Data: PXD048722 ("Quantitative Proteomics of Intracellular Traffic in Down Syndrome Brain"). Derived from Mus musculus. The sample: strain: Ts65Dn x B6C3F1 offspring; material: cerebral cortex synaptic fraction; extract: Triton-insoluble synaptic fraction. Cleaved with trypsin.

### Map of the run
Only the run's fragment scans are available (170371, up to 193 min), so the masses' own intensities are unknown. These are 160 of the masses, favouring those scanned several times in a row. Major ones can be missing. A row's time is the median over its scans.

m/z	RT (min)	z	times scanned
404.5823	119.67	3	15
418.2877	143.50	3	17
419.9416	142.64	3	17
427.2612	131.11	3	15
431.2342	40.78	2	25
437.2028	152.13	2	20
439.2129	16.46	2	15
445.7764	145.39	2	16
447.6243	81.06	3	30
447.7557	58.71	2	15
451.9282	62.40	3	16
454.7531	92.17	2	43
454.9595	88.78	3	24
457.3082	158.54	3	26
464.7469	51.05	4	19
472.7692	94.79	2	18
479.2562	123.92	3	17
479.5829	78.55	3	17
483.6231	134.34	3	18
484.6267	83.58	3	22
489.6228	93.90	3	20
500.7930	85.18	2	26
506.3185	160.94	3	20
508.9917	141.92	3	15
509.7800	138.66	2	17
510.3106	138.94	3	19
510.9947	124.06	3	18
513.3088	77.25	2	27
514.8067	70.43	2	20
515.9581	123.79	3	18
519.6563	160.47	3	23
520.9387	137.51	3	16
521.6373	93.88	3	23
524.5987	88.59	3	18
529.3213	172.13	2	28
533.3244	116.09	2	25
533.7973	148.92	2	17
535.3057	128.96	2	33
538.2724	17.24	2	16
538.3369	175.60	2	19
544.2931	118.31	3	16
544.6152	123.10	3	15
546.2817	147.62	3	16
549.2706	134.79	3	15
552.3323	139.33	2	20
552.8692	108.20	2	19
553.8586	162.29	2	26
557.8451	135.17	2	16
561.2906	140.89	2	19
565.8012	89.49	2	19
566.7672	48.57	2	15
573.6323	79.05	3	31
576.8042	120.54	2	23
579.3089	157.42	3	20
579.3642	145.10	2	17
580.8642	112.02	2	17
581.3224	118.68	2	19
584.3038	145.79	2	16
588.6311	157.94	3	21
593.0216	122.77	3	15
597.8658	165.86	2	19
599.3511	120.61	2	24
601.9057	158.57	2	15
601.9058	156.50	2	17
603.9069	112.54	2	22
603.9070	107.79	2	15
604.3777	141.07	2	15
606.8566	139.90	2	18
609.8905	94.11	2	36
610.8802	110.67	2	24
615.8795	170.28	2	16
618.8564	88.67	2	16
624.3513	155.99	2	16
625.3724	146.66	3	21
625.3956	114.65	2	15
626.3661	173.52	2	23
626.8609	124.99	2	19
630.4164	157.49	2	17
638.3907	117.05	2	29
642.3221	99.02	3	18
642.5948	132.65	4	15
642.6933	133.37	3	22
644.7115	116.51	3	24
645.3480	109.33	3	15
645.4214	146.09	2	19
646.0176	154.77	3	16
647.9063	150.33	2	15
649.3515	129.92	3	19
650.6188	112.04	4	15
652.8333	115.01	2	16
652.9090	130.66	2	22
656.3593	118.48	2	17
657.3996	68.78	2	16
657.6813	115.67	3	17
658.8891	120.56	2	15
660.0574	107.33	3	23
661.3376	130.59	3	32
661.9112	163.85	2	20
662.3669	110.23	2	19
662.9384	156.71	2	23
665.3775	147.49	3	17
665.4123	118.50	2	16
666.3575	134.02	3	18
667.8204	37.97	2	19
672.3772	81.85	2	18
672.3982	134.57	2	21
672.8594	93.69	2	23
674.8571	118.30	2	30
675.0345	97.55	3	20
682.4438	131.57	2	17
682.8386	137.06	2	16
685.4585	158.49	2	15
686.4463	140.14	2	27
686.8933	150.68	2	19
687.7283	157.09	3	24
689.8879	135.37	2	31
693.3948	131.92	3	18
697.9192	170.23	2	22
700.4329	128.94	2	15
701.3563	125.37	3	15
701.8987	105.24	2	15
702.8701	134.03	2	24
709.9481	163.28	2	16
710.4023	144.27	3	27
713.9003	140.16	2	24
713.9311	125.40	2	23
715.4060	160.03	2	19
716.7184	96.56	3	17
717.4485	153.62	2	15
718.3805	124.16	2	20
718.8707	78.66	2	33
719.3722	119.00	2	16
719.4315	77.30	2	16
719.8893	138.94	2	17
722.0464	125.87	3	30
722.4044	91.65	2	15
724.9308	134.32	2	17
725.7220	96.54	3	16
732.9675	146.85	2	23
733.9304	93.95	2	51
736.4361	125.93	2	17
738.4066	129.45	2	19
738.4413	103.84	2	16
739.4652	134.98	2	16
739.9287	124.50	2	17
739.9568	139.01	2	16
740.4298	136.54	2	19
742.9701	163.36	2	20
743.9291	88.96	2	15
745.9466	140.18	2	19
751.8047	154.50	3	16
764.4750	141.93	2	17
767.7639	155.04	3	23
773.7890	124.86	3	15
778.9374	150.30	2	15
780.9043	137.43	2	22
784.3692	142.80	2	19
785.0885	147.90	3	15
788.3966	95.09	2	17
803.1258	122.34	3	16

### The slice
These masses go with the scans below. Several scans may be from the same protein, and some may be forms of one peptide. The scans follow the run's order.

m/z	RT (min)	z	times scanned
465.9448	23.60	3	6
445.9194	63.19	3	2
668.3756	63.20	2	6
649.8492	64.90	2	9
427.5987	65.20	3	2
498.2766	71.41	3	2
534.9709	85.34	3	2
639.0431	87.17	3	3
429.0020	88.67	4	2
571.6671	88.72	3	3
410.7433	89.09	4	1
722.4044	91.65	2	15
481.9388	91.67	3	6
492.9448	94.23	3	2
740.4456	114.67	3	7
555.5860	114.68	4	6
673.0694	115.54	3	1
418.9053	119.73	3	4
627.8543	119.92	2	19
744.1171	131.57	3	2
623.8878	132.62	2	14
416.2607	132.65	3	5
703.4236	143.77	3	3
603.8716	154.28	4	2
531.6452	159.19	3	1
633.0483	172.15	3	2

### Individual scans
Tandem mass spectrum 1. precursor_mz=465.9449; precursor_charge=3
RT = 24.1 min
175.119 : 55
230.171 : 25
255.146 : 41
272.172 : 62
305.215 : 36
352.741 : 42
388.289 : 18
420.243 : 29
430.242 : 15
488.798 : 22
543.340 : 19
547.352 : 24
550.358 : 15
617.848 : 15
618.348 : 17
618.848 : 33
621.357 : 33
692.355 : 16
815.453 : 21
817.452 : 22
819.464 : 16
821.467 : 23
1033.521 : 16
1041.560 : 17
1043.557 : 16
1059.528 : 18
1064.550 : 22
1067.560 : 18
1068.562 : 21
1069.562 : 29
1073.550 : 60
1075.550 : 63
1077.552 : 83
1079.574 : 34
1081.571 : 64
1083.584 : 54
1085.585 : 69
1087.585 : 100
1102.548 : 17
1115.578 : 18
Proposed sequence: [+304.2071]-DNK[+304.2071]GTPR - 95%
From: Hexokinase-1 (Hk1, P17710)
Identified fragments: y1 = 175.119 | y2-NH3 = 255.146 | y2 = 272.172 | tag ion = 305.215 | b1 = 420.243 | y4 = 430.242 | y6 2+ = 488.798

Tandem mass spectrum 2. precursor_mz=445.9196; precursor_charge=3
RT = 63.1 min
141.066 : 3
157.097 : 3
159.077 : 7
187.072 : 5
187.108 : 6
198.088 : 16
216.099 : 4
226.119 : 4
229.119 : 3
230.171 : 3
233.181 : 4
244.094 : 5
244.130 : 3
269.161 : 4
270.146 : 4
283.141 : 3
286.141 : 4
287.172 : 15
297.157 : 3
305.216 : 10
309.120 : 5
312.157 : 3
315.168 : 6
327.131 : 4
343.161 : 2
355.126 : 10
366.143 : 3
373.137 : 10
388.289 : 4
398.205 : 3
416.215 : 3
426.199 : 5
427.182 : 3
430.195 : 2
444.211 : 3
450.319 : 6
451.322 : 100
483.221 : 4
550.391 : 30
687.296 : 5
Proposed sequence: ASGVEGADVVK[+304.2071] - 99%
From: Hexokinase-1 (Hk1, P17710)
Identified fragments: b2-H2O = 141.066 | int. GV = 157.097 | b2 = 159.077 | int. EG = 187.072 | b3-H2O = 198.088 | b3 = 216.099 | int. SGV-H2O = 226.119 | int. VE = 229.119 | int. GAD = 244.094 | int. SGV = 244.130 | int. GVE = 286.141 | a4 = 287.172 | b4-H2O = 297.157 | tag ion = 305.216 | b4 = 315.168 | int. GVEG = 343.161 | int. EGAD = 373.137 | a5 = 416.215 | b5-H2O = 426.199 | b5 = 444.211 | y1 = 451.322 | b6-H2O = 483.221 | y2 = 550.391 | b8 = 687.296

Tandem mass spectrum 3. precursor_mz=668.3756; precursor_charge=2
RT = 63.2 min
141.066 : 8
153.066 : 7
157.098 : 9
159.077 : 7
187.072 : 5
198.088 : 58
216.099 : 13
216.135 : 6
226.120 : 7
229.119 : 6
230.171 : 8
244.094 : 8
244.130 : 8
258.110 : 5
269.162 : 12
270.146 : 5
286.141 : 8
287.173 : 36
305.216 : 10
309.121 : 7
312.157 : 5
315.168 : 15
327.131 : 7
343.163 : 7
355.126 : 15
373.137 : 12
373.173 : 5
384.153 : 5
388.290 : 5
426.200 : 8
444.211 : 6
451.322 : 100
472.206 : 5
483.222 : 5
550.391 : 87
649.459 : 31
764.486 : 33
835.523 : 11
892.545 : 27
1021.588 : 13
The same neutral mass as scan 2, in a different charge state and at about the same time. The peaks in common include scan 2's b2, b3, b4, b5, y1 and y2.
Proposed sequence: ASGVEGADVVK[+304.2071] - 99%
From: Hexokinase-1 (Hk1, P17710)
Identified fragments: b2-H2O = 141.066 | int. GV = 157.098 | b2 = 159.077 | int. EG = 187.072 | b3-H2O = 198.088 | b3 = 216.099 | int. SGV-H2O = 226.120 | int. VE = 229.119 | int. GAD = 244.094 | int. SGV = 244.130 | int. EGA = 258.110 | int. GVE = 286.141 | a4 = 287.173 | tag ion = 305.216 | b4 = 315.168 | int. GVEG = 343.163 | int. EGAD = 373.137 | int. SGVE = 373.173 | b5-H2O = 426.200 | b5 = 444.211 | y1 = 451.322 | b6-H2O = 483.222 | y2 = 550.391 | y3 = 649.459 | y4 = 764.486 | y5 = 835.523 | y6 = 892.545 | y7 = 1021.588

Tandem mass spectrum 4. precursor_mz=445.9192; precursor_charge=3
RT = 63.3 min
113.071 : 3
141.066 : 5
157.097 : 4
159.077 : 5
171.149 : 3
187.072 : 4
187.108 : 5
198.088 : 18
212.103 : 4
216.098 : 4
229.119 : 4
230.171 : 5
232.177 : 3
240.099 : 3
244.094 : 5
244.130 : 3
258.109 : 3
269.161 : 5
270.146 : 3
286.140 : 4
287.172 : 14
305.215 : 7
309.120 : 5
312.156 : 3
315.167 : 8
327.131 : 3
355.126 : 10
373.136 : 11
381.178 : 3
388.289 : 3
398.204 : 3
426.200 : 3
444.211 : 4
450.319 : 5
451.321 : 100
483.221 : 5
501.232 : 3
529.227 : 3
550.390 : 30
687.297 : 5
The same neutral mass as scan 3, in a different charge state and at about the same time. The peaks in common include that scan's b2, b3, b4, b5, y1 and y2.
Proposed sequence: ASGVEGADVVK[+304.2071] - 99%
From: Hexokinase-1 (Hk1, P17710)
Identified fragments: b2-H2O = 141.066 | int. GV = 157.097 | b2 = 159.077 | int. EG = 187.072 | b3-H2O = 198.088 | b3 = 216.098 | int. VE = 229.119 | int. EGA-H2O = 240.099 | int. GAD = 244.094 | int. SGV = 244.130 | int. EGA = 258.109 | int. GVE = 286.140 | a4 = 287.172 | tag ion = 305.215 | b4 = 315.167 | int. EGAD = 373.136 | b5-H2O = 426.200 | b5 = 444.211 | y1 = 451.321 | b6-H2O = 483.221 | b6 = 501.232 | y2 = 550.390 | b8 = 687.297

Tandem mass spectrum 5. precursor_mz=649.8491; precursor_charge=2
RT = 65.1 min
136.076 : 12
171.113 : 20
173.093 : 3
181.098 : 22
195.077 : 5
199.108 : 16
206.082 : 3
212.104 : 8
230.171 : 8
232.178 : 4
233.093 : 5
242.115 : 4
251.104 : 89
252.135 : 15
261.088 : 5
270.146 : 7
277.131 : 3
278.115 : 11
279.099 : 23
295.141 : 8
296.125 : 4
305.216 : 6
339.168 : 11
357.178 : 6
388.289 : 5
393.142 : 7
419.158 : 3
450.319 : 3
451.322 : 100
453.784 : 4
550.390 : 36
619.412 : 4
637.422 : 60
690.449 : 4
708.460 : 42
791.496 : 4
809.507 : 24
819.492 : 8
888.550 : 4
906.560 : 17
Proposed sequence: DYNPTASVK[+304.2071] - 99%
From: Hexokinase-1 (Hk1, P17710)
Identified fragments: imm Y = 136.076 | int. PT-CO = 171.113 | int. TA = 173.093 | int. PT-H2O = 181.098 | int. PT = 199.108 | int. NP = 212.104 | a2 = 251.104 | int. PTA-H2O = 252.135 | b2-H2O = 261.088 | int. PTA = 270.146 | int. YN = 278.115 | b2 = 279.099 | tag ion = 305.216 | int. PTAS = 357.178 | b3 = 393.142 | y1 = 451.322 | y6 2+ = 453.784 | y2 = 550.390 | y3-H2O = 619.412 | y3 = 637.422 | y4-H2O = 690.449 | y4 = 708.460 | y5-H2O = 791.496 | y5 = 809.507 | y6-H2O = 888.550 | y6 = 906.560

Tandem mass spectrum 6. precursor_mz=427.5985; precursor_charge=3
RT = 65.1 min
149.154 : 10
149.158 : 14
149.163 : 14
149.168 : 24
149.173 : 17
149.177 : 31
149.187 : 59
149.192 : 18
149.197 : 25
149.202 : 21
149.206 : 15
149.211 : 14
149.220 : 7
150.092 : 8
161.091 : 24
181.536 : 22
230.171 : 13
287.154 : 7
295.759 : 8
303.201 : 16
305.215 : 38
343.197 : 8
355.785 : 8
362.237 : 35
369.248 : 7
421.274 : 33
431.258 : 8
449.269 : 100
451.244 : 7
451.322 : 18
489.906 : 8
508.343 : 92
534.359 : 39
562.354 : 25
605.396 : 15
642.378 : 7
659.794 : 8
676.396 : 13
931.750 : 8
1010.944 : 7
Proposed sequence: [+304.2071]-GSLNPGK[+304.2071] - 99%
From: Hexokinase-1 (Hk1, P17710) (or a close relative)
Identified fragments: y3 2+ = 303.201 | tag ion = 305.215 | b1 = 362.237 | a2 = 421.274 | b2-H2O = 431.258 | b2 = 449.269 | y1 = 451.322 | y2 = 508.343 | a3 = 534.359 | b3 = 562.354 | y3 = 605.396 | b4 = 676.396

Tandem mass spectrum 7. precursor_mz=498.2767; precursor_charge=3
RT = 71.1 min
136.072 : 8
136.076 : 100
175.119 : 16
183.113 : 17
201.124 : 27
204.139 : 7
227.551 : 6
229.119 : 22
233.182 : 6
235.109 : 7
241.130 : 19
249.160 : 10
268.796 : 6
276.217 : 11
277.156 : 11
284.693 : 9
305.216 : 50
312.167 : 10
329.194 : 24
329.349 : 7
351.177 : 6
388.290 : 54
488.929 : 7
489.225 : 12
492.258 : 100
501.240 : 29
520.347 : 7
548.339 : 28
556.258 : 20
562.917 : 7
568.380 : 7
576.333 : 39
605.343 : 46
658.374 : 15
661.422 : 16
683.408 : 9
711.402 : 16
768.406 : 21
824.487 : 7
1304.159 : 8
Proposed sequence: IDK[+304.2071]YLYAM[+15.9949]R - 60%
From: Hexokinase-1 (Hk1, P17710), if the peptide is right
Identified fragments: imm Y = 136.076 | y1 = 175.119 | a2 = 201.124 | b2 = 229.119 | tag ion = 305.216 | y3-CH4SO = 329.194 | y4-CH4SO = 492.258 | y4 = 556.258 | y5-CH4SO = 605.343 | b3 = 661.422 | int. DK[+304.2071]Y = 711.402 | y6-CH4SO = 768.406 | b4 = 824.487

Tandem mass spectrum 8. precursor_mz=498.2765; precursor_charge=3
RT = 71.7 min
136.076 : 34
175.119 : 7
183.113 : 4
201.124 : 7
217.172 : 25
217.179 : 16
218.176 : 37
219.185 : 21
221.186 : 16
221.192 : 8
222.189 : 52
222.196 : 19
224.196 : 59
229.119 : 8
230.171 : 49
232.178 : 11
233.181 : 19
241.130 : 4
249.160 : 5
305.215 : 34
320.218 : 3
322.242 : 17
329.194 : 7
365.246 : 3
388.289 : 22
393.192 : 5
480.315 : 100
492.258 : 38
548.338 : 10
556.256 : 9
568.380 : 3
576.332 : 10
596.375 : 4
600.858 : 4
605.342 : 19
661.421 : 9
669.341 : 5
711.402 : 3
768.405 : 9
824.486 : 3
Proposed sequence: IDK[+304.2071]YLYAM[+15.9949]R - 80%
From: Hexokinase-1 (Hk1, P17710), if the peptide is right
Identified fragments: imm Y = 136.076 | y1 = 175.119 | a2 = 201.124 | b2 = 229.119 | tag ion = 305.215 | y3-CH4SO = 329.194 | y3 = 393.192 | y4-CH4SO = 492.258 | y4 = 556.256 | y5-CH4SO = 605.342 | b3 = 661.421 | y5 = 669.341 | y6-CH4SO = 768.405 | b4 = 824.486

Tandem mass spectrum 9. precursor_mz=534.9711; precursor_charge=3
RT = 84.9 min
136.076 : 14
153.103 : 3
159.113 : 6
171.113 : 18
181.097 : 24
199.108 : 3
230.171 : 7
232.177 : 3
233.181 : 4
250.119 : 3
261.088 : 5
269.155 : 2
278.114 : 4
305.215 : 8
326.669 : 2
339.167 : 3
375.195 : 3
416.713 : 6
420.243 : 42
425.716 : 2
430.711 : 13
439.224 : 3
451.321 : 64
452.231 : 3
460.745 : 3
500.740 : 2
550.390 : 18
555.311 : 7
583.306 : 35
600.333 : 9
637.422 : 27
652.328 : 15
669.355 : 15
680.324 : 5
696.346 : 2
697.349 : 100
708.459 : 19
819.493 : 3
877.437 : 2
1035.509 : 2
Compared with scan 5, this peptide measures about 304.21 Da heavier. Recurring here: that scan's y1, y2, y3 and y4. Shifted by that mass: that scan's b2 to 583.306, b3 to 697.349.
Proposed sequence: [+304.2071]-DYNPTASVK[+304.2071] - 99%
From: Hexokinase-1 (Hk1, P17710)
Identified fragments: imm Y = 136.076 | int. PT-CO = 171.113 | int. PT-H2O = 181.097 | int. PT = 199.108 | int. YN-CO = 250.119 | int. YN = 278.114 | tag ion = 305.215 | b1 = 420.243 | y1 = 451.321 | y2 = 550.390 | a2 = 555.311 | b2 = 583.306 | y3 = 637.422 | a3 = 669.355 | b3-NH3 = 680.324 | b3 = 697.349 | y4 = 708.459 | b5-H2O = 877.437 | b7-H2O = 1035.509

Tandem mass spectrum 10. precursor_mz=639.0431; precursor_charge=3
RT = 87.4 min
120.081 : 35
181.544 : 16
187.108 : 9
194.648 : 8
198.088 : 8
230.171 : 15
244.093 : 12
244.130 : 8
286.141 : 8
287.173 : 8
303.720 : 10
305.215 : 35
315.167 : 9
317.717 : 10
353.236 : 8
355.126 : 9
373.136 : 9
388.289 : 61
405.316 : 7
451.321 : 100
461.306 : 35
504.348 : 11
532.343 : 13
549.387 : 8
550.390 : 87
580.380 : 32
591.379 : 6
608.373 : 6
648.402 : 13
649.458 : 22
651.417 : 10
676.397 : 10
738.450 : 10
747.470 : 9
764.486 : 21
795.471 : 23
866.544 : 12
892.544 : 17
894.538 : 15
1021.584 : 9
Against scan 2, this peptide measures about 579.37 Da heavier. The peaks in common include that scan's y1 and y2. Moved by the same mass: scan 2's b2 to 738.450 (b4 here), b3 to 795.471 (b5 here), b4 to 894.538 (b6 here).
Proposed sequence: FK[+304.2071]ASGVEGADVVK[+304.2071] - 99%
From: Hexokinase-1 (Hk1, P17710)
Identified fragments: imm F = 120.081 | int. GAD = 244.093 | int. SGV = 244.130 | int. GVE = 286.141 | tag ion = 305.215 | int. ASGV = 315.167 | int. EGAD = 373.136 | y1 = 451.321 | int. K[+304.2071]A = 504.348 | y2 = 550.390 | b2 = 580.380 | int. K[+304.2071]AS = 591.379 | int. K[+304.2071]ASG = 648.402 | y3 = 649.458 | b3 = 651.417 | b4 = 738.450 | y4 = 764.486 | b5 = 795.471 | a6 = 866.544 | y6 = 892.544 | b6 = 894.538 | y7 = 1021.584

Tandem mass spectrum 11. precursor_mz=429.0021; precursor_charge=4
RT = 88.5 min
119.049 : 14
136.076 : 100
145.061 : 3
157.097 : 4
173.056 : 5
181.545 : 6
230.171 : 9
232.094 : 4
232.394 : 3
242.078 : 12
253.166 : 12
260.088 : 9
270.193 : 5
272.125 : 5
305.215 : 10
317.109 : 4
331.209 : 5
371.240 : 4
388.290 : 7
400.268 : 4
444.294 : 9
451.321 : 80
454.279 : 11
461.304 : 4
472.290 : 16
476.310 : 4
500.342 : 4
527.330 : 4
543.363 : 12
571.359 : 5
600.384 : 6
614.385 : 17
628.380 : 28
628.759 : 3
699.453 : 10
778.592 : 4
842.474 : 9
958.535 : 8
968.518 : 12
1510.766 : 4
Proposed sequence: LRTTVGVDGSLYK[+304.2071] - 99%
From: Hexokinase-1 (Hk1, P17710)
Identified fragments: imm Y = 136.076 | int. GS = 145.061 | int. VG = 157.097 | int. DG = 173.056 | int. DGS-H2O = 242.078 | b2-NH3 = 253.166 | int. DGS = 260.088 | b2 = 270.193 | int. GVD = 272.125 | tag ion = 305.215 | b3 = 371.240 | a4 = 444.294 | y1 = 451.321 | b4-H2O = 454.279 | b4 = 472.290 | a5 = 543.363 | b5 = 571.359 | a6 = 600.384 | y2 = 614.385 | b6 = 628.380 | b8 = 842.474 | b10-H2O = 968.518

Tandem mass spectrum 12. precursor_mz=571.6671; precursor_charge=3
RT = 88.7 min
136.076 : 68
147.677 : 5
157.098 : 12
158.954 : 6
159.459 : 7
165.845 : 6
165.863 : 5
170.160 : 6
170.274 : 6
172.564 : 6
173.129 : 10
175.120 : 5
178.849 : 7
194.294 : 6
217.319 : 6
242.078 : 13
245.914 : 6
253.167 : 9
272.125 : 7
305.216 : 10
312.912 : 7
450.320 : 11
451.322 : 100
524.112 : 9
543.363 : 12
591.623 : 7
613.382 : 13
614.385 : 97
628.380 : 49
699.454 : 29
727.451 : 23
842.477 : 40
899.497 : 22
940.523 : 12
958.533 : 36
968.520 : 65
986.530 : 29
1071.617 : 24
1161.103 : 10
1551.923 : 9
Same neutral mass as scan 11, at another charge and at about the same time. The peaks in common include that scan's b6, b8, y1 and y2.
Proposed sequence: LRTTVGVDGSLYK[+304.2071] - 99%
From: Hexokinase-1 (Hk1, P17710)
Identified fragments: imm Y = 136.076 | int. VG = 157.098 | b2-NH3 = 253.167 | int. GVD = 272.125 | tag ion = 305.216 | y1 = 451.322 | y2 = 614.385 | b6 = 628.380 | a7 = 699.454 | b7 = 727.451 | b8 = 842.477 | b9 = 899.497 | a10 = 958.533 | b10-H2O = 968.520 | b10 = 986.530

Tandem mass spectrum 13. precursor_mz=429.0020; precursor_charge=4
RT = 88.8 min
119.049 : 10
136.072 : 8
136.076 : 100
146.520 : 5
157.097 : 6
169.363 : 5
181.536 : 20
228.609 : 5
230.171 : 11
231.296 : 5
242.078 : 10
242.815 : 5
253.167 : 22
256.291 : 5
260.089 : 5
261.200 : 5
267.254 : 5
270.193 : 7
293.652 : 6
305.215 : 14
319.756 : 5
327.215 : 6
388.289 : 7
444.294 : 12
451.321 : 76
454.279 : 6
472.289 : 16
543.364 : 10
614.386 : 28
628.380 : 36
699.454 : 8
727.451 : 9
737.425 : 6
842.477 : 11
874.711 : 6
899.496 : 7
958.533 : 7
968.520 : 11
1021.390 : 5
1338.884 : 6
The same precursor as scan 11 and at about the same time. Shared peaks include scan 11's b2, b4, b6, b8, y1 and y2.
Proposed sequence: LRTTVGVDGSLYK[+304.2071] - 99%
From: Hexokinase-1 (Hk1, P17710)
Identified fragments: imm Y = 136.076 | int. VG = 157.097 | int. DGS-H2O = 242.078 | b2-NH3 = 253.167 | int. DGS = 260.089 | b2 = 270.193 | tag ion = 305.215 | a4 = 444.294 | y1 = 451.321 | b4-H2O = 454.279 | b4 = 472.289 | y2 = 614.386 | b6 = 628.380 | a7 = 699.454 | b7 = 727.451 | b8 = 842.477 | b9 = 899.496 | b10-H2O = 968.520

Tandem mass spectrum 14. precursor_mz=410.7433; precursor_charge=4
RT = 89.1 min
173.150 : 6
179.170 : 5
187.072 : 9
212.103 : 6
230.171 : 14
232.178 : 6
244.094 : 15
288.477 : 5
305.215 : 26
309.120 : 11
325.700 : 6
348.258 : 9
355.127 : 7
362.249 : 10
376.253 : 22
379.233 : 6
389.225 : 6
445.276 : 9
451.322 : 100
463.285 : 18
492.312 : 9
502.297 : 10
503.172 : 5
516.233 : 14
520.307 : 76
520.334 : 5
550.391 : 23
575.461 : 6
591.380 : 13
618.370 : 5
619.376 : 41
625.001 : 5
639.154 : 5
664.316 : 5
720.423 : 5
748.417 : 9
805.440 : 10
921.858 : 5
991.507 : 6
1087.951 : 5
Compared with scan 2, this peptide measures about 304.21 Da heavier. Recurring here: that scan's y1 and y2. Moved by the same mass: scan 2's b2 to 463.285, b3 to 520.307, b4 to 619.376, b5 to 748.417, b8 to 991.507.
Proposed sequence: [+304.2071]-ASGVEGADVVK[+304.2071] - 99%
From: Hexokinase-1 (Hk1, P17710)
Identified fragments: int. EG = 187.072 | int. GAD = 244.094 | tag ion = 305.215 | a1 = 348.258 | b1 = 376.253 | b2-H2O = 445.276 | y1 = 451.322 | b2 = 463.285 | a3 = 492.312 | b3-H2O = 502.297 | b3 = 520.307 | y2 = 550.391 | a4 = 591.380 | b4 = 619.376 | a5 = 720.423 | b5 = 748.417 | b6 = 805.440 | b8 = 991.507

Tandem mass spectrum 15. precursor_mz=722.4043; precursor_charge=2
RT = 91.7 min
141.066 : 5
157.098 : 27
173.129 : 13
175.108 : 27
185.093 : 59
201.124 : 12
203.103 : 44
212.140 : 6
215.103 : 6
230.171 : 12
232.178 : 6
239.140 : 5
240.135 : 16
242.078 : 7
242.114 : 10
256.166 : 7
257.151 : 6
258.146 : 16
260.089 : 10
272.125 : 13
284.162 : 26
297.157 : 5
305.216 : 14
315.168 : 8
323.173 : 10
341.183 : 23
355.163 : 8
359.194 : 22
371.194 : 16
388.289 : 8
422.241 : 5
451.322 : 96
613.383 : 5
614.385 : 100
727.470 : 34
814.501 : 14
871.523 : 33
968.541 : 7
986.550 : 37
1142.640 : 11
Relative to scan 13, this peptide measures about 269.18 Da lighter. Recurring here: scan 13's y1 and y2. Moved by the same mass: that scan's b4 to 203.103 (b2 here), b6 to 359.194 (b4 here).
Proposed sequence: TTVGVDGSLYK[+304.2071] - 99%
From: Hexokinase-1 (Hk1, P17710)
Identified fragments: int. VG = 157.098 | int. TV-CO = 173.129 | a2 = 175.108 | b2-H2O = 185.093 | int. TV = 201.124 | b2 = 203.103 | int. VD = 215.103 | int. TVG-H2O = 240.135 | int. DGS-H2O = 242.078 | int. VGV = 256.166 | int. TVG = 258.146 | int. DGS = 260.089 | int. GVD = 272.125 | b3-H2O = 284.162 | tag ion = 305.216 | b4-H2O = 341.183 | b4 = 359.194 | int. VGVD = 371.194 | y1 = 451.322 | y2 = 614.385 | y3 = 727.470 | y4 = 814.501 | y5 = 871.523 | y6-H2O = 968.541 | y6 = 986.550 | y8 = 1142.640

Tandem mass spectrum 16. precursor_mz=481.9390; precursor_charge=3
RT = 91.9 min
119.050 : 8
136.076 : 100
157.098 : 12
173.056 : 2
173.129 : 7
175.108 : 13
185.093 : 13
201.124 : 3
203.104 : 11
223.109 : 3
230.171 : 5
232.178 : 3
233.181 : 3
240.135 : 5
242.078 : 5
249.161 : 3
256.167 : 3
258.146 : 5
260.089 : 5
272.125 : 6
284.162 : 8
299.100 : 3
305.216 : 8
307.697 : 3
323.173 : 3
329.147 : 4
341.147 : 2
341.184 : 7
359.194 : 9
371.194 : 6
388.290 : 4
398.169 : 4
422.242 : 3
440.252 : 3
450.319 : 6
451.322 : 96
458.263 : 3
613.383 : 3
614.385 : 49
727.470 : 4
The same neutral mass as scan 15, at another charge and at about the same time. The peaks in common include that scan's b2, b4, y1, y2 and y3.
Proposed sequence: TTVGVDGSLYK[+304.2071] - 99%
From: Hexokinase-1 (Hk1, P17710)
Identified fragments: imm Y = 136.076 | int. VG = 157.098 | int. DG = 173.056 | int. TV-CO = 173.129 | a2 = 175.108 | b2-H2O = 185.093 | int. TV = 201.124 | b2 = 203.104 | int. TVG-H2O = 240.135 | int. DGS-H2O = 242.078 | int. VGV = 256.167 | int. TVG = 258.146 | int. DGS = 260.089 | int. GVD = 272.125 | b3-H2O = 284.162 | tag ion = 305.216 | y2 2+ = 307.697 | int. GVDG = 329.147 | b4-H2O = 341.184 | b4 = 359.194 | int. VGVD = 371.194 | b5-H2O = 440.252 | y1 = 451.322 | b5 = 458.263 | y2 = 614.385 | y3 = 727.470

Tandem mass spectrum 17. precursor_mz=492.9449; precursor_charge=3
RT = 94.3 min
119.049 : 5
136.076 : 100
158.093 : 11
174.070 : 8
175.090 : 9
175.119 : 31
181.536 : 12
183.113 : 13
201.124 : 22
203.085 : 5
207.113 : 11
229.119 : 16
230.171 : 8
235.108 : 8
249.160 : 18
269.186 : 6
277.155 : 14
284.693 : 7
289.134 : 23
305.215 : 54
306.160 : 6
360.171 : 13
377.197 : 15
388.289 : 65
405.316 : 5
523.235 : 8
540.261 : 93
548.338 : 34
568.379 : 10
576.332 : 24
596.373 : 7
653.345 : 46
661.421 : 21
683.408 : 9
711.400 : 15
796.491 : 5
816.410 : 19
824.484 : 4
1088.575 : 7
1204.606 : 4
Proposed sequence: IDK[+304.2071]YLYAMR - 99%
From: Hexokinase-1 (Hk1, P17710)
Identified fragments: imm Y = 136.076 | y1-NH3 = 158.093 | int. AM-CO = 175.090 | y1 = 175.119 | a2 = 201.124 | int. AM = 203.085 | int. YA-CO = 207.113 | b2 = 229.119 | int. YA = 235.108 | int. YL-CO = 249.160 | int. YL = 277.155 | y2-NH3 = 289.134 | tag ion = 305.215 | y2 = 306.160 | y3-NH3 = 360.171 | y3 = 377.197 | y4-NH3 = 523.235 | y4 = 540.261 | int. DK[+304.2071] = 548.338 | int. K[+304.2071]Y-CO = 568.379 | int. K[+304.2071]Y = 596.373 | y5 = 653.345 | b3 = 661.421 | int. DK[+304.2071]Y = 711.400 | a4 = 796.491 | y6 = 816.410 | b4 = 824.484

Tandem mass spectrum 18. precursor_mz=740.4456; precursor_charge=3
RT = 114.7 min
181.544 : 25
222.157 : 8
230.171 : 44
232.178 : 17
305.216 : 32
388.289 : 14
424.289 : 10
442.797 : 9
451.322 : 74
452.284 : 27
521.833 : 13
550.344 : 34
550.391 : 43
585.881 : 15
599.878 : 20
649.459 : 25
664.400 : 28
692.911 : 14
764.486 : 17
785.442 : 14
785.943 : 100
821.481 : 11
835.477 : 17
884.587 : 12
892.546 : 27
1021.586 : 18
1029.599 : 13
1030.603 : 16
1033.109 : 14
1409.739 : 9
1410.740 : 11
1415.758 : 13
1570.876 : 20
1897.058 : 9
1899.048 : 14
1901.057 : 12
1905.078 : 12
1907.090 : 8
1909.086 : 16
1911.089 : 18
Against scan 10, the neutral mass is about 304.21 Da heavier. Recurring here: that scan's y1, y2, y3, y4, y6 and y7. Shifted by that mass: scan 10's b2 to 884.587.
Proposed sequence: [+304.2071]-FK[+304.2071]ASGVEGADVVK[+304.2071] - 99%
From: Hexokinase-1 (Hk1, P17710)
Identified fragments: tag ion = 305.216 | a1 = 424.289 | b2 2+ = 442.797 | y1 = 451.322 | b1 = 452.284 | b4 2+ = 521.833 | b5 2+ = 550.344 | y2 = 550.391 | b6 2+ = 599.878 | y3 = 649.459 | b7 2+ = 664.400 | b8 2+ = 692.911 | y4 = 764.486 | b10 2+ = 785.943 | b11 2+ = 835.477 | b2 = 884.587 | y6 = 892.546 | y7 = 1021.586 | b10 = 1570.876

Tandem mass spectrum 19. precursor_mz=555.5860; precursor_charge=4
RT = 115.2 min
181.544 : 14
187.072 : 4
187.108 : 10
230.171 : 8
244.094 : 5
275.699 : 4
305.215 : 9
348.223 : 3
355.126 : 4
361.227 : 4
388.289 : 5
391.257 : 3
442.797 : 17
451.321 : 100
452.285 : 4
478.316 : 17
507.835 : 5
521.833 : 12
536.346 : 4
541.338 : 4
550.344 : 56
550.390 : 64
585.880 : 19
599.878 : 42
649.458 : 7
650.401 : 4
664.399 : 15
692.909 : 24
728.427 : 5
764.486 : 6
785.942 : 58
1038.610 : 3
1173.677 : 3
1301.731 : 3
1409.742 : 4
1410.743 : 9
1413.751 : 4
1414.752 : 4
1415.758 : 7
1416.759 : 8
Same neutral mass as scan 18, in a different charge state and at about the same time. Shared peaks include that scan's b6 2+, b7 2+, b8 2+, b10 2+, y1, y2, y3 and y4.
Proposed sequence: [+304.2071]-FK[+304.2071]ASGVEGADVVK[+304.2071] - 99%
From: Hexokinase-1 (Hk1, P17710)
Identified fragments: int. EG = 187.072 | int. GAD = 244.094 | y2 2+ = 275.699 | tag ion = 305.215 | b2 2+ = 442.797 | y1 = 451.321 | b1 = 452.285 | b3 2+ = 478.316 | b4 2+ = 521.833 | b5-H2O 2+ = 541.338 | b5 2+ = 550.344 | y2 = 550.390 | b6 2+ = 599.878 | y3 = 649.458 | b7 2+ = 664.399 | b8 2+ = 692.909 | b9 2+ = 728.427 | y4 = 764.486 | b10 2+ = 785.942

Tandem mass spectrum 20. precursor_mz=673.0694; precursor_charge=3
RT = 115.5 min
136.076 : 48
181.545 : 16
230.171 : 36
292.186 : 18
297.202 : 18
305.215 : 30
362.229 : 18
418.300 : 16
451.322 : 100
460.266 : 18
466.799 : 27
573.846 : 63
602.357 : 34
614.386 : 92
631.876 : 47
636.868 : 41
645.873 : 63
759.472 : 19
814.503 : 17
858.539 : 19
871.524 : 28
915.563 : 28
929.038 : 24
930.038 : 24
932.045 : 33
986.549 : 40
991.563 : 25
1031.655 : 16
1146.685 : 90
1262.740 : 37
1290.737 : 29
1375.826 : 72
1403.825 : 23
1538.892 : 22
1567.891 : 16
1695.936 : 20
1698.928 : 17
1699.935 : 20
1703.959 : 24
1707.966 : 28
Against scan 12, this peptide measures about 304.21 Da heavier. Recurring here: that scan's y1 and y2. Moved by the same mass: scan 12's b7 to 1031.655, b8 to 1146.685, b10 to 1290.737.
Proposed sequence: [+304.2071]-LRTTVGVDGSLYK[+304.2071] - 99%
From: Hexokinase-1 (Hk1, P17710)
Identified fragments: imm Y = 136.076 | tag ion = 305.215 | b1 = 418.300 | y1 = 451.322 | b6 2+ = 466.799 | b8 2+ = 573.846 | b9 2+ = 602.357 | y2 = 614.386 | b10-H2O 2+ = 636.868 | b10 2+ = 645.873 | b4-NH3 = 759.472 | y4 = 814.503 | b5-NH3 = 858.539 | y5 = 871.524 | b6-NH3 = 915.563 | y6 = 986.549 | b7 = 1031.655 | b8 = 1146.685 | a10 = 1262.740 | b10 = 1290.737 | a11 = 1375.826 | b11 = 1403.825

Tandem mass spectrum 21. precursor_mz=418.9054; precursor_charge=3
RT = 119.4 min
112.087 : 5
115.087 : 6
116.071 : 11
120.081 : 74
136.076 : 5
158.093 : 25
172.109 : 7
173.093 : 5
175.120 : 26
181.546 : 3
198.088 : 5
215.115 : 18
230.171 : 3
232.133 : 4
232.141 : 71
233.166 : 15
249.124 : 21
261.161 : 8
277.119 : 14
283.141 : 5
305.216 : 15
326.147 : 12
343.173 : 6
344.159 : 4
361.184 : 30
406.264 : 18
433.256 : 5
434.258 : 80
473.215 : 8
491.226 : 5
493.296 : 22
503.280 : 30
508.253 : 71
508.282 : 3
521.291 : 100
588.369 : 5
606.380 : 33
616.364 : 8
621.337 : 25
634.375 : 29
Proposed sequence: [+304.2071]-ESLLFEGR - 99%
From: Hexokinase-1 (Hk1, P17710)
Identified fragments: imm R-NH3 = 112.087 | imm F = 120.081 | y1-NH3 = 158.093 | y1 = 175.120 | y2-NH3 = 215.115 | y2 = 232.141 | int. LF-CO = 233.166 | int. FE-CO = 249.124 | int. LF = 261.161 | int. FE = 277.119 | tag ion = 305.216 | y3-H2O = 343.173 | y3-NH3 = 344.159 | y3 = 361.184 | a1 = 406.264 | b1 = 434.258 | y4-NH3 = 491.226 | a2 = 493.296 | b2-H2O = 503.280 | y4 = 508.253 | b2 = 521.291 | a3 = 606.380 | b3-H2O = 616.364 | y5 = 621.337 | b3 = 634.375

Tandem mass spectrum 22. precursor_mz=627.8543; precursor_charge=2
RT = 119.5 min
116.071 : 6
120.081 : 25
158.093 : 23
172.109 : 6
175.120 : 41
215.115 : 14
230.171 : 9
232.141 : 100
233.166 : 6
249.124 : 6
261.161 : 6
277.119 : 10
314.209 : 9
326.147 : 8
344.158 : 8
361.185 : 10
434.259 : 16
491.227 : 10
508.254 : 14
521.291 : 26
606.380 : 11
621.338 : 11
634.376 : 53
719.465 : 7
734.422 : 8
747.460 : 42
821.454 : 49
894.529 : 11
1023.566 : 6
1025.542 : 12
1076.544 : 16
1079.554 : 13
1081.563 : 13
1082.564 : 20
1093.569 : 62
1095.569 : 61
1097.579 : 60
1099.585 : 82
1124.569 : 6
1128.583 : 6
Same neutral mass as scan 21, at another charge and at about the same time. Recurring here: scan 21's b1, b2, b3, y1, y2, y3, y4 and y5.
Proposed sequence: [+304.2071]-ESLLFEGR - 99%
From: Hexokinase-1 (Hk1, P17710)
Identified fragments: imm F = 120.081 | y1-NH3 = 158.093 | y1 = 175.120 | y2-NH3 = 215.115 | y2 = 232.141 | int. LF-CO = 233.166 | int. FE-CO = 249.124 | int. LF = 261.161 | int. FE = 277.119 | int. SLL = 314.209 | y3-NH3 = 344.158 | y3 = 361.185 | b1 = 434.259 | y4-NH3 = 491.227 | y4 = 508.254 | b2 = 521.291 | a3 = 606.380 | y5 = 621.338 | b3 = 634.376 | a4 = 719.465 | y6 = 734.422 | b4 = 747.460 | y7 = 821.454 | b5 = 894.529 | b6 = 1023.566

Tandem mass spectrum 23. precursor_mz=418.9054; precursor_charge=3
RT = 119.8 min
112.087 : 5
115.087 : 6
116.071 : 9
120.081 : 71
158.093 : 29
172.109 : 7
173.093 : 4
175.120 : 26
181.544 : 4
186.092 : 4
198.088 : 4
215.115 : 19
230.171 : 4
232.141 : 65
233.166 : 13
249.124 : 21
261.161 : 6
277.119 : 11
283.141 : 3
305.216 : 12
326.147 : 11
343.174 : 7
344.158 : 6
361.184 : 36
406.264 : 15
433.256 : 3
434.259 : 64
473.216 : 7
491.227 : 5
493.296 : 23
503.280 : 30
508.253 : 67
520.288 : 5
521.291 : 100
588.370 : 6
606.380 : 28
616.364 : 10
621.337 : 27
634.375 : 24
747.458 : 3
The same precursor as scan 21 and at about the same time. The peaks in common include that scan's b1, b2, b3, y1, y2, y3, y4 and y5.
Proposed sequence: [+304.2071]-ESLLFEGR - 99%
From: Hexokinase-1 (Hk1, P17710)
Identified fragments: imm R-NH3 = 112.087 | imm F = 120.081 | y1-NH3 = 158.093 | y1 = 175.120 | y2-NH3 = 215.115 | y2 = 232.141 | int. LF-CO = 233.166 | int. FE-CO = 249.124 | int. LF = 261.161 | int. FE = 277.119 | tag ion = 305.216 | y3-H2O = 343.174 | y3-NH3 = 344.158 | y3 = 361.184 | a1 = 406.264 | b1 = 434.259 | y4-NH3 = 491.227 | a2 = 493.296 | b2-H2O = 503.280 | y4 = 508.253 | b2 = 521.291 | a3 = 606.380 | b3-H2O = 616.364 | y5 = 621.337 | b3 = 634.375 | b4 = 747.458

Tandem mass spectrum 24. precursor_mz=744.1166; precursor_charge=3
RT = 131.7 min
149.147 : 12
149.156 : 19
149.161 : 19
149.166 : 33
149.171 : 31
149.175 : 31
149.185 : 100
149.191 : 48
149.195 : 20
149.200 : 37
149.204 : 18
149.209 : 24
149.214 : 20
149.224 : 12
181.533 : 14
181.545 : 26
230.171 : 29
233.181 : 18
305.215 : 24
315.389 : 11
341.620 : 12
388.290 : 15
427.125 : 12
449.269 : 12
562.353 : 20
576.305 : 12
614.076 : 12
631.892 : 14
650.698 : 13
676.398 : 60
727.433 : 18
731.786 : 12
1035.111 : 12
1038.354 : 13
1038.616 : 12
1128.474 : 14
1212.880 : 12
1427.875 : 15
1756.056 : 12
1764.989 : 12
Relative to scan 6, the neutral mass is about 949.55 Da heavier. Recurring here: that scan's b2, b3 and b4.
Proposed sequence: [+304.2071]-GSLNPGK[+304.2071]QLFEK[+304.2071] - 90%
From: Hexokinase-1 (Hk1, P17710) (or a close relative)
Identified fragments: tag ion = 305.215 | b2 = 449.269 | b3 = 562.353 | b7 2+ = 631.892 | b4 = 676.398 | y3 = 727.433

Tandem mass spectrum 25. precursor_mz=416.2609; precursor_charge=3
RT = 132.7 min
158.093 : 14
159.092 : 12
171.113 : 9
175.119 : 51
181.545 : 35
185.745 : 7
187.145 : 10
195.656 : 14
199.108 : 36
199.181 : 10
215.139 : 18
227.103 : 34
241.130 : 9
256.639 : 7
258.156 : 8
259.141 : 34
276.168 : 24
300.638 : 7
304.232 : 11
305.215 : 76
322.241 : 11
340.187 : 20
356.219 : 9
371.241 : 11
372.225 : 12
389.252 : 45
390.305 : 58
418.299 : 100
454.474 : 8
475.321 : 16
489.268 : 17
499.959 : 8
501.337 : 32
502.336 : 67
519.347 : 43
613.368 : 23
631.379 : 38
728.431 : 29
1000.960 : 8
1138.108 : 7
Proposed sequence: [+304.2071]-ITPELLTR - 99%
From: Hexokinase-1 (Hk1, P17710)
Identified fragments: y1-NH3 = 158.093 | int. TP-CO = 171.113 | y1 = 175.119 | int. LT-CO = 187.145 | int. TP = 199.108 | int. LT = 215.139 | int. PE = 227.103 | y2-H2O = 258.156 | y2-NH3 = 259.141 | y2 = 276.168 | tag ion = 305.215 | int. PEL = 340.187 | int. ELL = 356.219 | y3-H2O = 371.241 | y3-NH3 = 372.225 | y3 = 389.252 | a1 = 390.305 | b1 = 418.299 | b2-H2O = 501.337 | y4 = 502.336 | b2 = 519.347 | y5-H2O = 613.368 | y5 = 631.379 | y6 = 728.431

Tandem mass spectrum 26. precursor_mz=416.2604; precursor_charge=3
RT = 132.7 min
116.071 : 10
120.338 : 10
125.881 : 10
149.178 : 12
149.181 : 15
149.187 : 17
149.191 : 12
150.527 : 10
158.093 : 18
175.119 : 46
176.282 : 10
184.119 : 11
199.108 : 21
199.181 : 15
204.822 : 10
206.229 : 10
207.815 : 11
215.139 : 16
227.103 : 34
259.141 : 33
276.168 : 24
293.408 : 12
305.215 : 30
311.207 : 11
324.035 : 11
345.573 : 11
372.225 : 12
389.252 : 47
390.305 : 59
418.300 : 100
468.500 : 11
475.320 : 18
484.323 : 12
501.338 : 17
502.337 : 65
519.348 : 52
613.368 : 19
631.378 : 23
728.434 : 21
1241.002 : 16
The same precursor as scan 25 and at about the same time. The peaks in common include that scan's b1, b2, y1, y2, y3, y4, y5 and y6.
Proposed sequence: [+304.2071]-ITPELLTR - 99%
From: Hexokinase-1 (Hk1, P17710)
Identified fragments: y1-NH3 = 158.093 | y1 = 175.119 | int. TP = 199.108 | int. LT = 215.139 | int. PE = 227.103 | y2-NH3 = 259.141 | y2 = 276.168 | tag ion = 305.215 | y3-NH3 = 372.225 | y3 = 389.252 | a1 = 390.305 | b1 = 418.300 | y4-H2O = 484.323 | b2-H2O = 501.338 | y4 = 502.337 | b2 = 519.348 | y5-H2O = 613.368 | y5 = 631.378 | y6 = 728.434

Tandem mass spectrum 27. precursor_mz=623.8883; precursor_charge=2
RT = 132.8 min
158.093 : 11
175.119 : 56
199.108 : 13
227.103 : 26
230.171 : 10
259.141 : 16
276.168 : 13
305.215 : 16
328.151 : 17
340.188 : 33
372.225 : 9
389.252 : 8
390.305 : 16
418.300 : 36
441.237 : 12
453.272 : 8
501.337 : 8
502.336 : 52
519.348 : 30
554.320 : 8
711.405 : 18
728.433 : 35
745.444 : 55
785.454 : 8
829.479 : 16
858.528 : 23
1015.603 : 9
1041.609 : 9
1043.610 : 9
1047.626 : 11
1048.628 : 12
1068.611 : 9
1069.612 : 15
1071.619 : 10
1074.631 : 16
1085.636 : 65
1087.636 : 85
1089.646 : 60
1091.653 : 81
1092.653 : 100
Same neutral mass as scan 25, in a different charge state and at about the same time. Shared peaks include that scan's b1, b2, y1, y2, y3, y4 and y6.
Proposed sequence: [+304.2071]-ITPELLTR - 99%
From: Hexokinase-1 (Hk1, P17710)
Identified fragments: y1-NH3 = 158.093 | y1 = 175.119 | y2-NH3 = 259.141 | y2 = 276.168 | tag ion = 305.215 | int. TPE = 328.151 | int. PEL = 340.188 | y3-NH3 = 372.225 | y3 = 389.252 | a1 = 390.305 | b1 = 418.300 | int. TPEL = 441.237 | int. PELL = 453.272 | b2-H2O = 501.337 | y4 = 502.336 | b2 = 519.348 | int. PELLT = 554.320 | y6-NH3 = 711.405 | y6 = 728.433 | b4 = 745.444 | y7 = 829.479 | b5 = 858.528

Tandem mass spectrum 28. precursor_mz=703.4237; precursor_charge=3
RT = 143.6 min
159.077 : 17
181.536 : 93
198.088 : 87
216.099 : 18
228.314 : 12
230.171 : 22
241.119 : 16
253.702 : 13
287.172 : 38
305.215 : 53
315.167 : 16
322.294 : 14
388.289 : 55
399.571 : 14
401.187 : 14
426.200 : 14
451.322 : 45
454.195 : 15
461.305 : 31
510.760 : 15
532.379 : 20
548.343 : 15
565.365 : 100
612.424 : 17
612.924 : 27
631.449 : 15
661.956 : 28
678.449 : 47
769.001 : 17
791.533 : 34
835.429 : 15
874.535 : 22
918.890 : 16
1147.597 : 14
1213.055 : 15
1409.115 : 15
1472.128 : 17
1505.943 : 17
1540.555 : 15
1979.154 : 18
Relative to scan 2, the neutral mass is about 772.51 Da heavier. The peaks in common include scan 2's b2, b3, b4 and y1.
Proposed sequence: ASGVEGADVVK[+304.2071]LLNK[+304.2071] - 99%
From: Hexokinase-1 (Hk1, P17710)
Identified fragments: b2 = 159.077 | b3-H2O = 198.088 | b3 = 216.099 | a4 = 287.172 | tag ion = 305.215 | b4 = 315.167 | b5-H2O = 426.200 | y1 = 451.322 | int. VK[+304.2071] = 532.379 | y2-NH3 = 548.343 | y2 = 565.365 | y5 2+ = 612.424 | int. VVK[+304.2071] = 631.449 | y6 2+ = 661.956 | y3 = 678.449 | y8 2+ = 769.001 | y4 = 791.533

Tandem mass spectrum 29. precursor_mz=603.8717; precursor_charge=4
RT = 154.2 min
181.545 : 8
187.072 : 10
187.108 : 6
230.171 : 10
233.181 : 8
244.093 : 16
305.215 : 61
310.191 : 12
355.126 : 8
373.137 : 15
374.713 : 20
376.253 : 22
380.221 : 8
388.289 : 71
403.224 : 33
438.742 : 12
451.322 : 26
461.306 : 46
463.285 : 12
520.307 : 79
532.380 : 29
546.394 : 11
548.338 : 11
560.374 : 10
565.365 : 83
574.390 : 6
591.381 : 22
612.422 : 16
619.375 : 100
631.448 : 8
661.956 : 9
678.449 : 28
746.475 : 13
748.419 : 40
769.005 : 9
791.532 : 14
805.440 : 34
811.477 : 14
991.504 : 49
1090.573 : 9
Relative to scan 28, this peptide measures about 304.21 Da heavier. Recurring here: that scan's y1, y2, y3, y4, y5 2+, y6 2+ and y8 2+. Shifted by that mass: scan 28's b2 to 463.285, b3 to 520.307, b4 to 619.375.
Proposed sequence: [+304.2071]-ASGVEGADVVK[+304.2071]LLNK[+304.2071] - 99%
From: Hexokinase-1 (Hk1, P17710)
Identified fragments: int. EG = 187.072 | int. GAD = 244.093 | tag ion = 305.215 | int. EGAD = 373.137 | b1 = 376.253 | y1 = 451.322 | b2 = 463.285 | b3 = 520.307 | int. VK[+304.2071] = 532.380 | int. K[+304.2071]L = 546.394 | y2-NH3 = 548.338 | y2 = 565.365 | a4 = 591.381 | y5 2+ = 612.422 | b4 = 619.375 | int. VVK[+304.2071] = 631.448 | y6 2+ = 661.956 | y3 = 678.449 | int. DVVK[+304.2071] = 746.475 | b5 = 748.419 | y8 2+ = 769.005 | y4 = 791.532 | b6 = 805.440 | b11 2+ = 811.477 | b8 = 991.504 | b9 = 1090.573

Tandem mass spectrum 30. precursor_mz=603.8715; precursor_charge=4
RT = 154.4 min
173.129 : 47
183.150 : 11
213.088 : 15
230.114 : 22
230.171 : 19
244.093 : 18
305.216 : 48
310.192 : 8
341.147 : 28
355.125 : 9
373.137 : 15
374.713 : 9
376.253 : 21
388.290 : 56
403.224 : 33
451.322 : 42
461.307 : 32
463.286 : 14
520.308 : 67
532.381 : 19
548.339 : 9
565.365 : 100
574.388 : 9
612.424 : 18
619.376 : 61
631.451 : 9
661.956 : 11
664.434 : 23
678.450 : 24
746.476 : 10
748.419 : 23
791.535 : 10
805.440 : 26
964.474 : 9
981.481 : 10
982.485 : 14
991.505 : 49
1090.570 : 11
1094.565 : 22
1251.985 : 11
Same precursor as scan 29 and at about the same time. Recurring here: scan 29's b8, b9, y1, y2, y3, y4, y5 2+ and y6 2+.
Proposed sequence: [+304.2071]-ASGVEGADVVK[+304.2071]LLNK[+304.2071] - 99%
From: Hexokinase-1 (Hk1, P17710)
Identified fragments: int. GAD = 244.093 | tag ion = 305.216 | int. EGAD = 373.137 | b1 = 376.253 | y1 = 451.322 | b2 = 463.286 | b3 = 520.308 | int. VK[+304.2071] = 532.381 | y2-NH3 = 548.339 | y2 = 565.365 | y5 2+ = 612.424 | b4 = 619.376 | int. VVK[+304.2071] = 631.451 | y6 2+ = 661.956 | y3 = 678.450 | int. DVVK[+304.2071] = 746.476 | b5 = 748.419 | y4 = 791.535 | b6 = 805.440 | b8 = 991.505 | b9 = 1090.570

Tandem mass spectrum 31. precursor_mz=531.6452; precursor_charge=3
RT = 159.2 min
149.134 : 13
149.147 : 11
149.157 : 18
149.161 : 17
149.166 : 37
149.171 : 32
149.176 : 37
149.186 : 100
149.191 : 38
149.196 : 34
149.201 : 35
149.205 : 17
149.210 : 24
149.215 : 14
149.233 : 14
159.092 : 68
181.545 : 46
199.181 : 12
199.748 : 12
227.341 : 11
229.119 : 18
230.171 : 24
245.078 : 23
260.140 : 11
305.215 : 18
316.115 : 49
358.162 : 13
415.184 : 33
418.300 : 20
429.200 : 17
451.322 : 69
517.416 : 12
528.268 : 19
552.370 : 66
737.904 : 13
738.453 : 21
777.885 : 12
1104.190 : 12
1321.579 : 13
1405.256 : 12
Proposed sequence: IDEAVLITWTK[+304.2071] - 99%
From: Hexokinase-1 (Hk1, P17710)
Identified fragments: imm W = 159.092 | b2 = 229.119 | tag ion = 305.215 | int. DEA = 316.115 | b3 = 358.162 | int. DEAV = 415.184 | b4 = 429.200 | y1 = 451.322 | b5 = 528.268 | y2 = 552.370 | y3 = 738.453

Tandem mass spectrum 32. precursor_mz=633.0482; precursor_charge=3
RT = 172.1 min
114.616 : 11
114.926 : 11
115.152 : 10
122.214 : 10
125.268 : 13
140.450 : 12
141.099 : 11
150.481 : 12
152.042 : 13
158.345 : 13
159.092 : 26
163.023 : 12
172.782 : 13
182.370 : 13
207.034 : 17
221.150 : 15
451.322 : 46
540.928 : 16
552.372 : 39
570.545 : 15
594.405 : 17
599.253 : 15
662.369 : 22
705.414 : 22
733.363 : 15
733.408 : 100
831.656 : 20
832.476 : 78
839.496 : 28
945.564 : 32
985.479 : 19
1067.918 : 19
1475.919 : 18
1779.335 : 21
Compared with scan 31, this peptide measures about 304.21 Da heavier. Shared peaks include that scan's y1 and y2. Shifted by that mass: scan 31's b3 to 662.369, b4 to 733.408, b5 to 832.476.
Proposed sequence: [+304.2071]-IDEAVLITWTK[+304.2071] - 99%
From: Hexokinase-1 (Hk1, P17710)
Identified fragments: imm W = 159.092 | y1 = 451.322 | y2 = 552.372 | b3 = 662.369 | a4 = 705.414 | b4 = 733.408 | b5 = 832.476 | y4 = 839.496 | b6 = 945.564

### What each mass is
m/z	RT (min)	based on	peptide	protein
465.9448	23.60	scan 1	[+304.2071]-DNK[+304.2071]GTPR	Hk1
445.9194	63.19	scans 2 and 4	ASGVEGADVVK[+304.2071]	Hk1
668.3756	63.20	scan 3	ASGVEGADVVK[+304.2071]	Hk1
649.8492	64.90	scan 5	DYNPTASVK[+304.2071]	Hk1
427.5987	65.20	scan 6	[+304.2071]-GSLNPGK[+304.2071]	Hk1 (or a close relative)
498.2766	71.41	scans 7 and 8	IDK[+304.2071]YLYAM[+15.9949]R (uncertain)	Hk1, if the peptide is right
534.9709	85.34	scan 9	[+304.2071]-DYNPTASVK[+304.2071]	Hk1
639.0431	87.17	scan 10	FK[+304.2071]ASGVEGADVVK[+304.2071]	Hk1
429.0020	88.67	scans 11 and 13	LRTTVGVDGSLYK[+304.2071]	Hk1
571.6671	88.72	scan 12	LRTTVGVDGSLYK[+304.2071]	Hk1
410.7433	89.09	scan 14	[+304.2071]-ASGVEGADVVK[+304.2071]	Hk1
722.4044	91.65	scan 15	TTVGVDGSLYK[+304.2071]	Hk1
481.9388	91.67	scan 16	TTVGVDGSLYK[+304.2071]	Hk1
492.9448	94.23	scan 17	IDK[+304.2071]YLYAMR	Hk1
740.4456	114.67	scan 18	[+304.2071]-FK[+304.2071]ASGVEGADVVK[+304.2071]	Hk1
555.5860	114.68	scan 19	[+304.2071]-FK[+304.2071]ASGVEGADVVK[+304.2071]	Hk1
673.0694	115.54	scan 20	[+304.2071]-LRTTVGVDGSLYK[+304.2071]	Hk1
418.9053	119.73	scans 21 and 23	[+304.2071]-ESLLFEGR	Hk1
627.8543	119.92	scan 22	[+304.2071]-ESLLFEGR	Hk1
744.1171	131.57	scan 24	[+304.2071]-GSLNPGK[+304.2071]QLFEK[+304.2071]	Hk1 (or a close relative)
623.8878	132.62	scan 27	[+304.2071]-ITPELLTR	Hk1
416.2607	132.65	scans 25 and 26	[+304.2071]-ITPELLTR	Hk1
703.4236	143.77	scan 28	ASGVEGADVVK[+304.2071]LLNK[+304.2071]	Hk1
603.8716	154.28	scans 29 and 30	[+304.2071]-ASGVEGADVVK[+304.2071]LLNK[+304.2071]	Hk1
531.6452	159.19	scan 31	IDEAVLITWTK[+304.2071]	Hk1
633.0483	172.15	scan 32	[+304.2071]-IDEAVLITWTK[+304.2071]	Hk1

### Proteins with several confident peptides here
- Scans 1, 2, 3, 4, 5, 6, 9, 10, 11, 12, 13, 14, 15, 16, 17, 18, 19, 20, 21, 22, 23, 24, 25, 26, 27, 28, 29, 30, 31 and 32: 13 peptides of Hexokinase-1 (Hk1, P17710). These scans cover residues 78-86, 110-118, 219-229, 231-247, 340-351, 372-387 and 455-474 of its 974 residues. 2 of the peptides could also come from a close relative. Scans 7 and 8 may belong here too.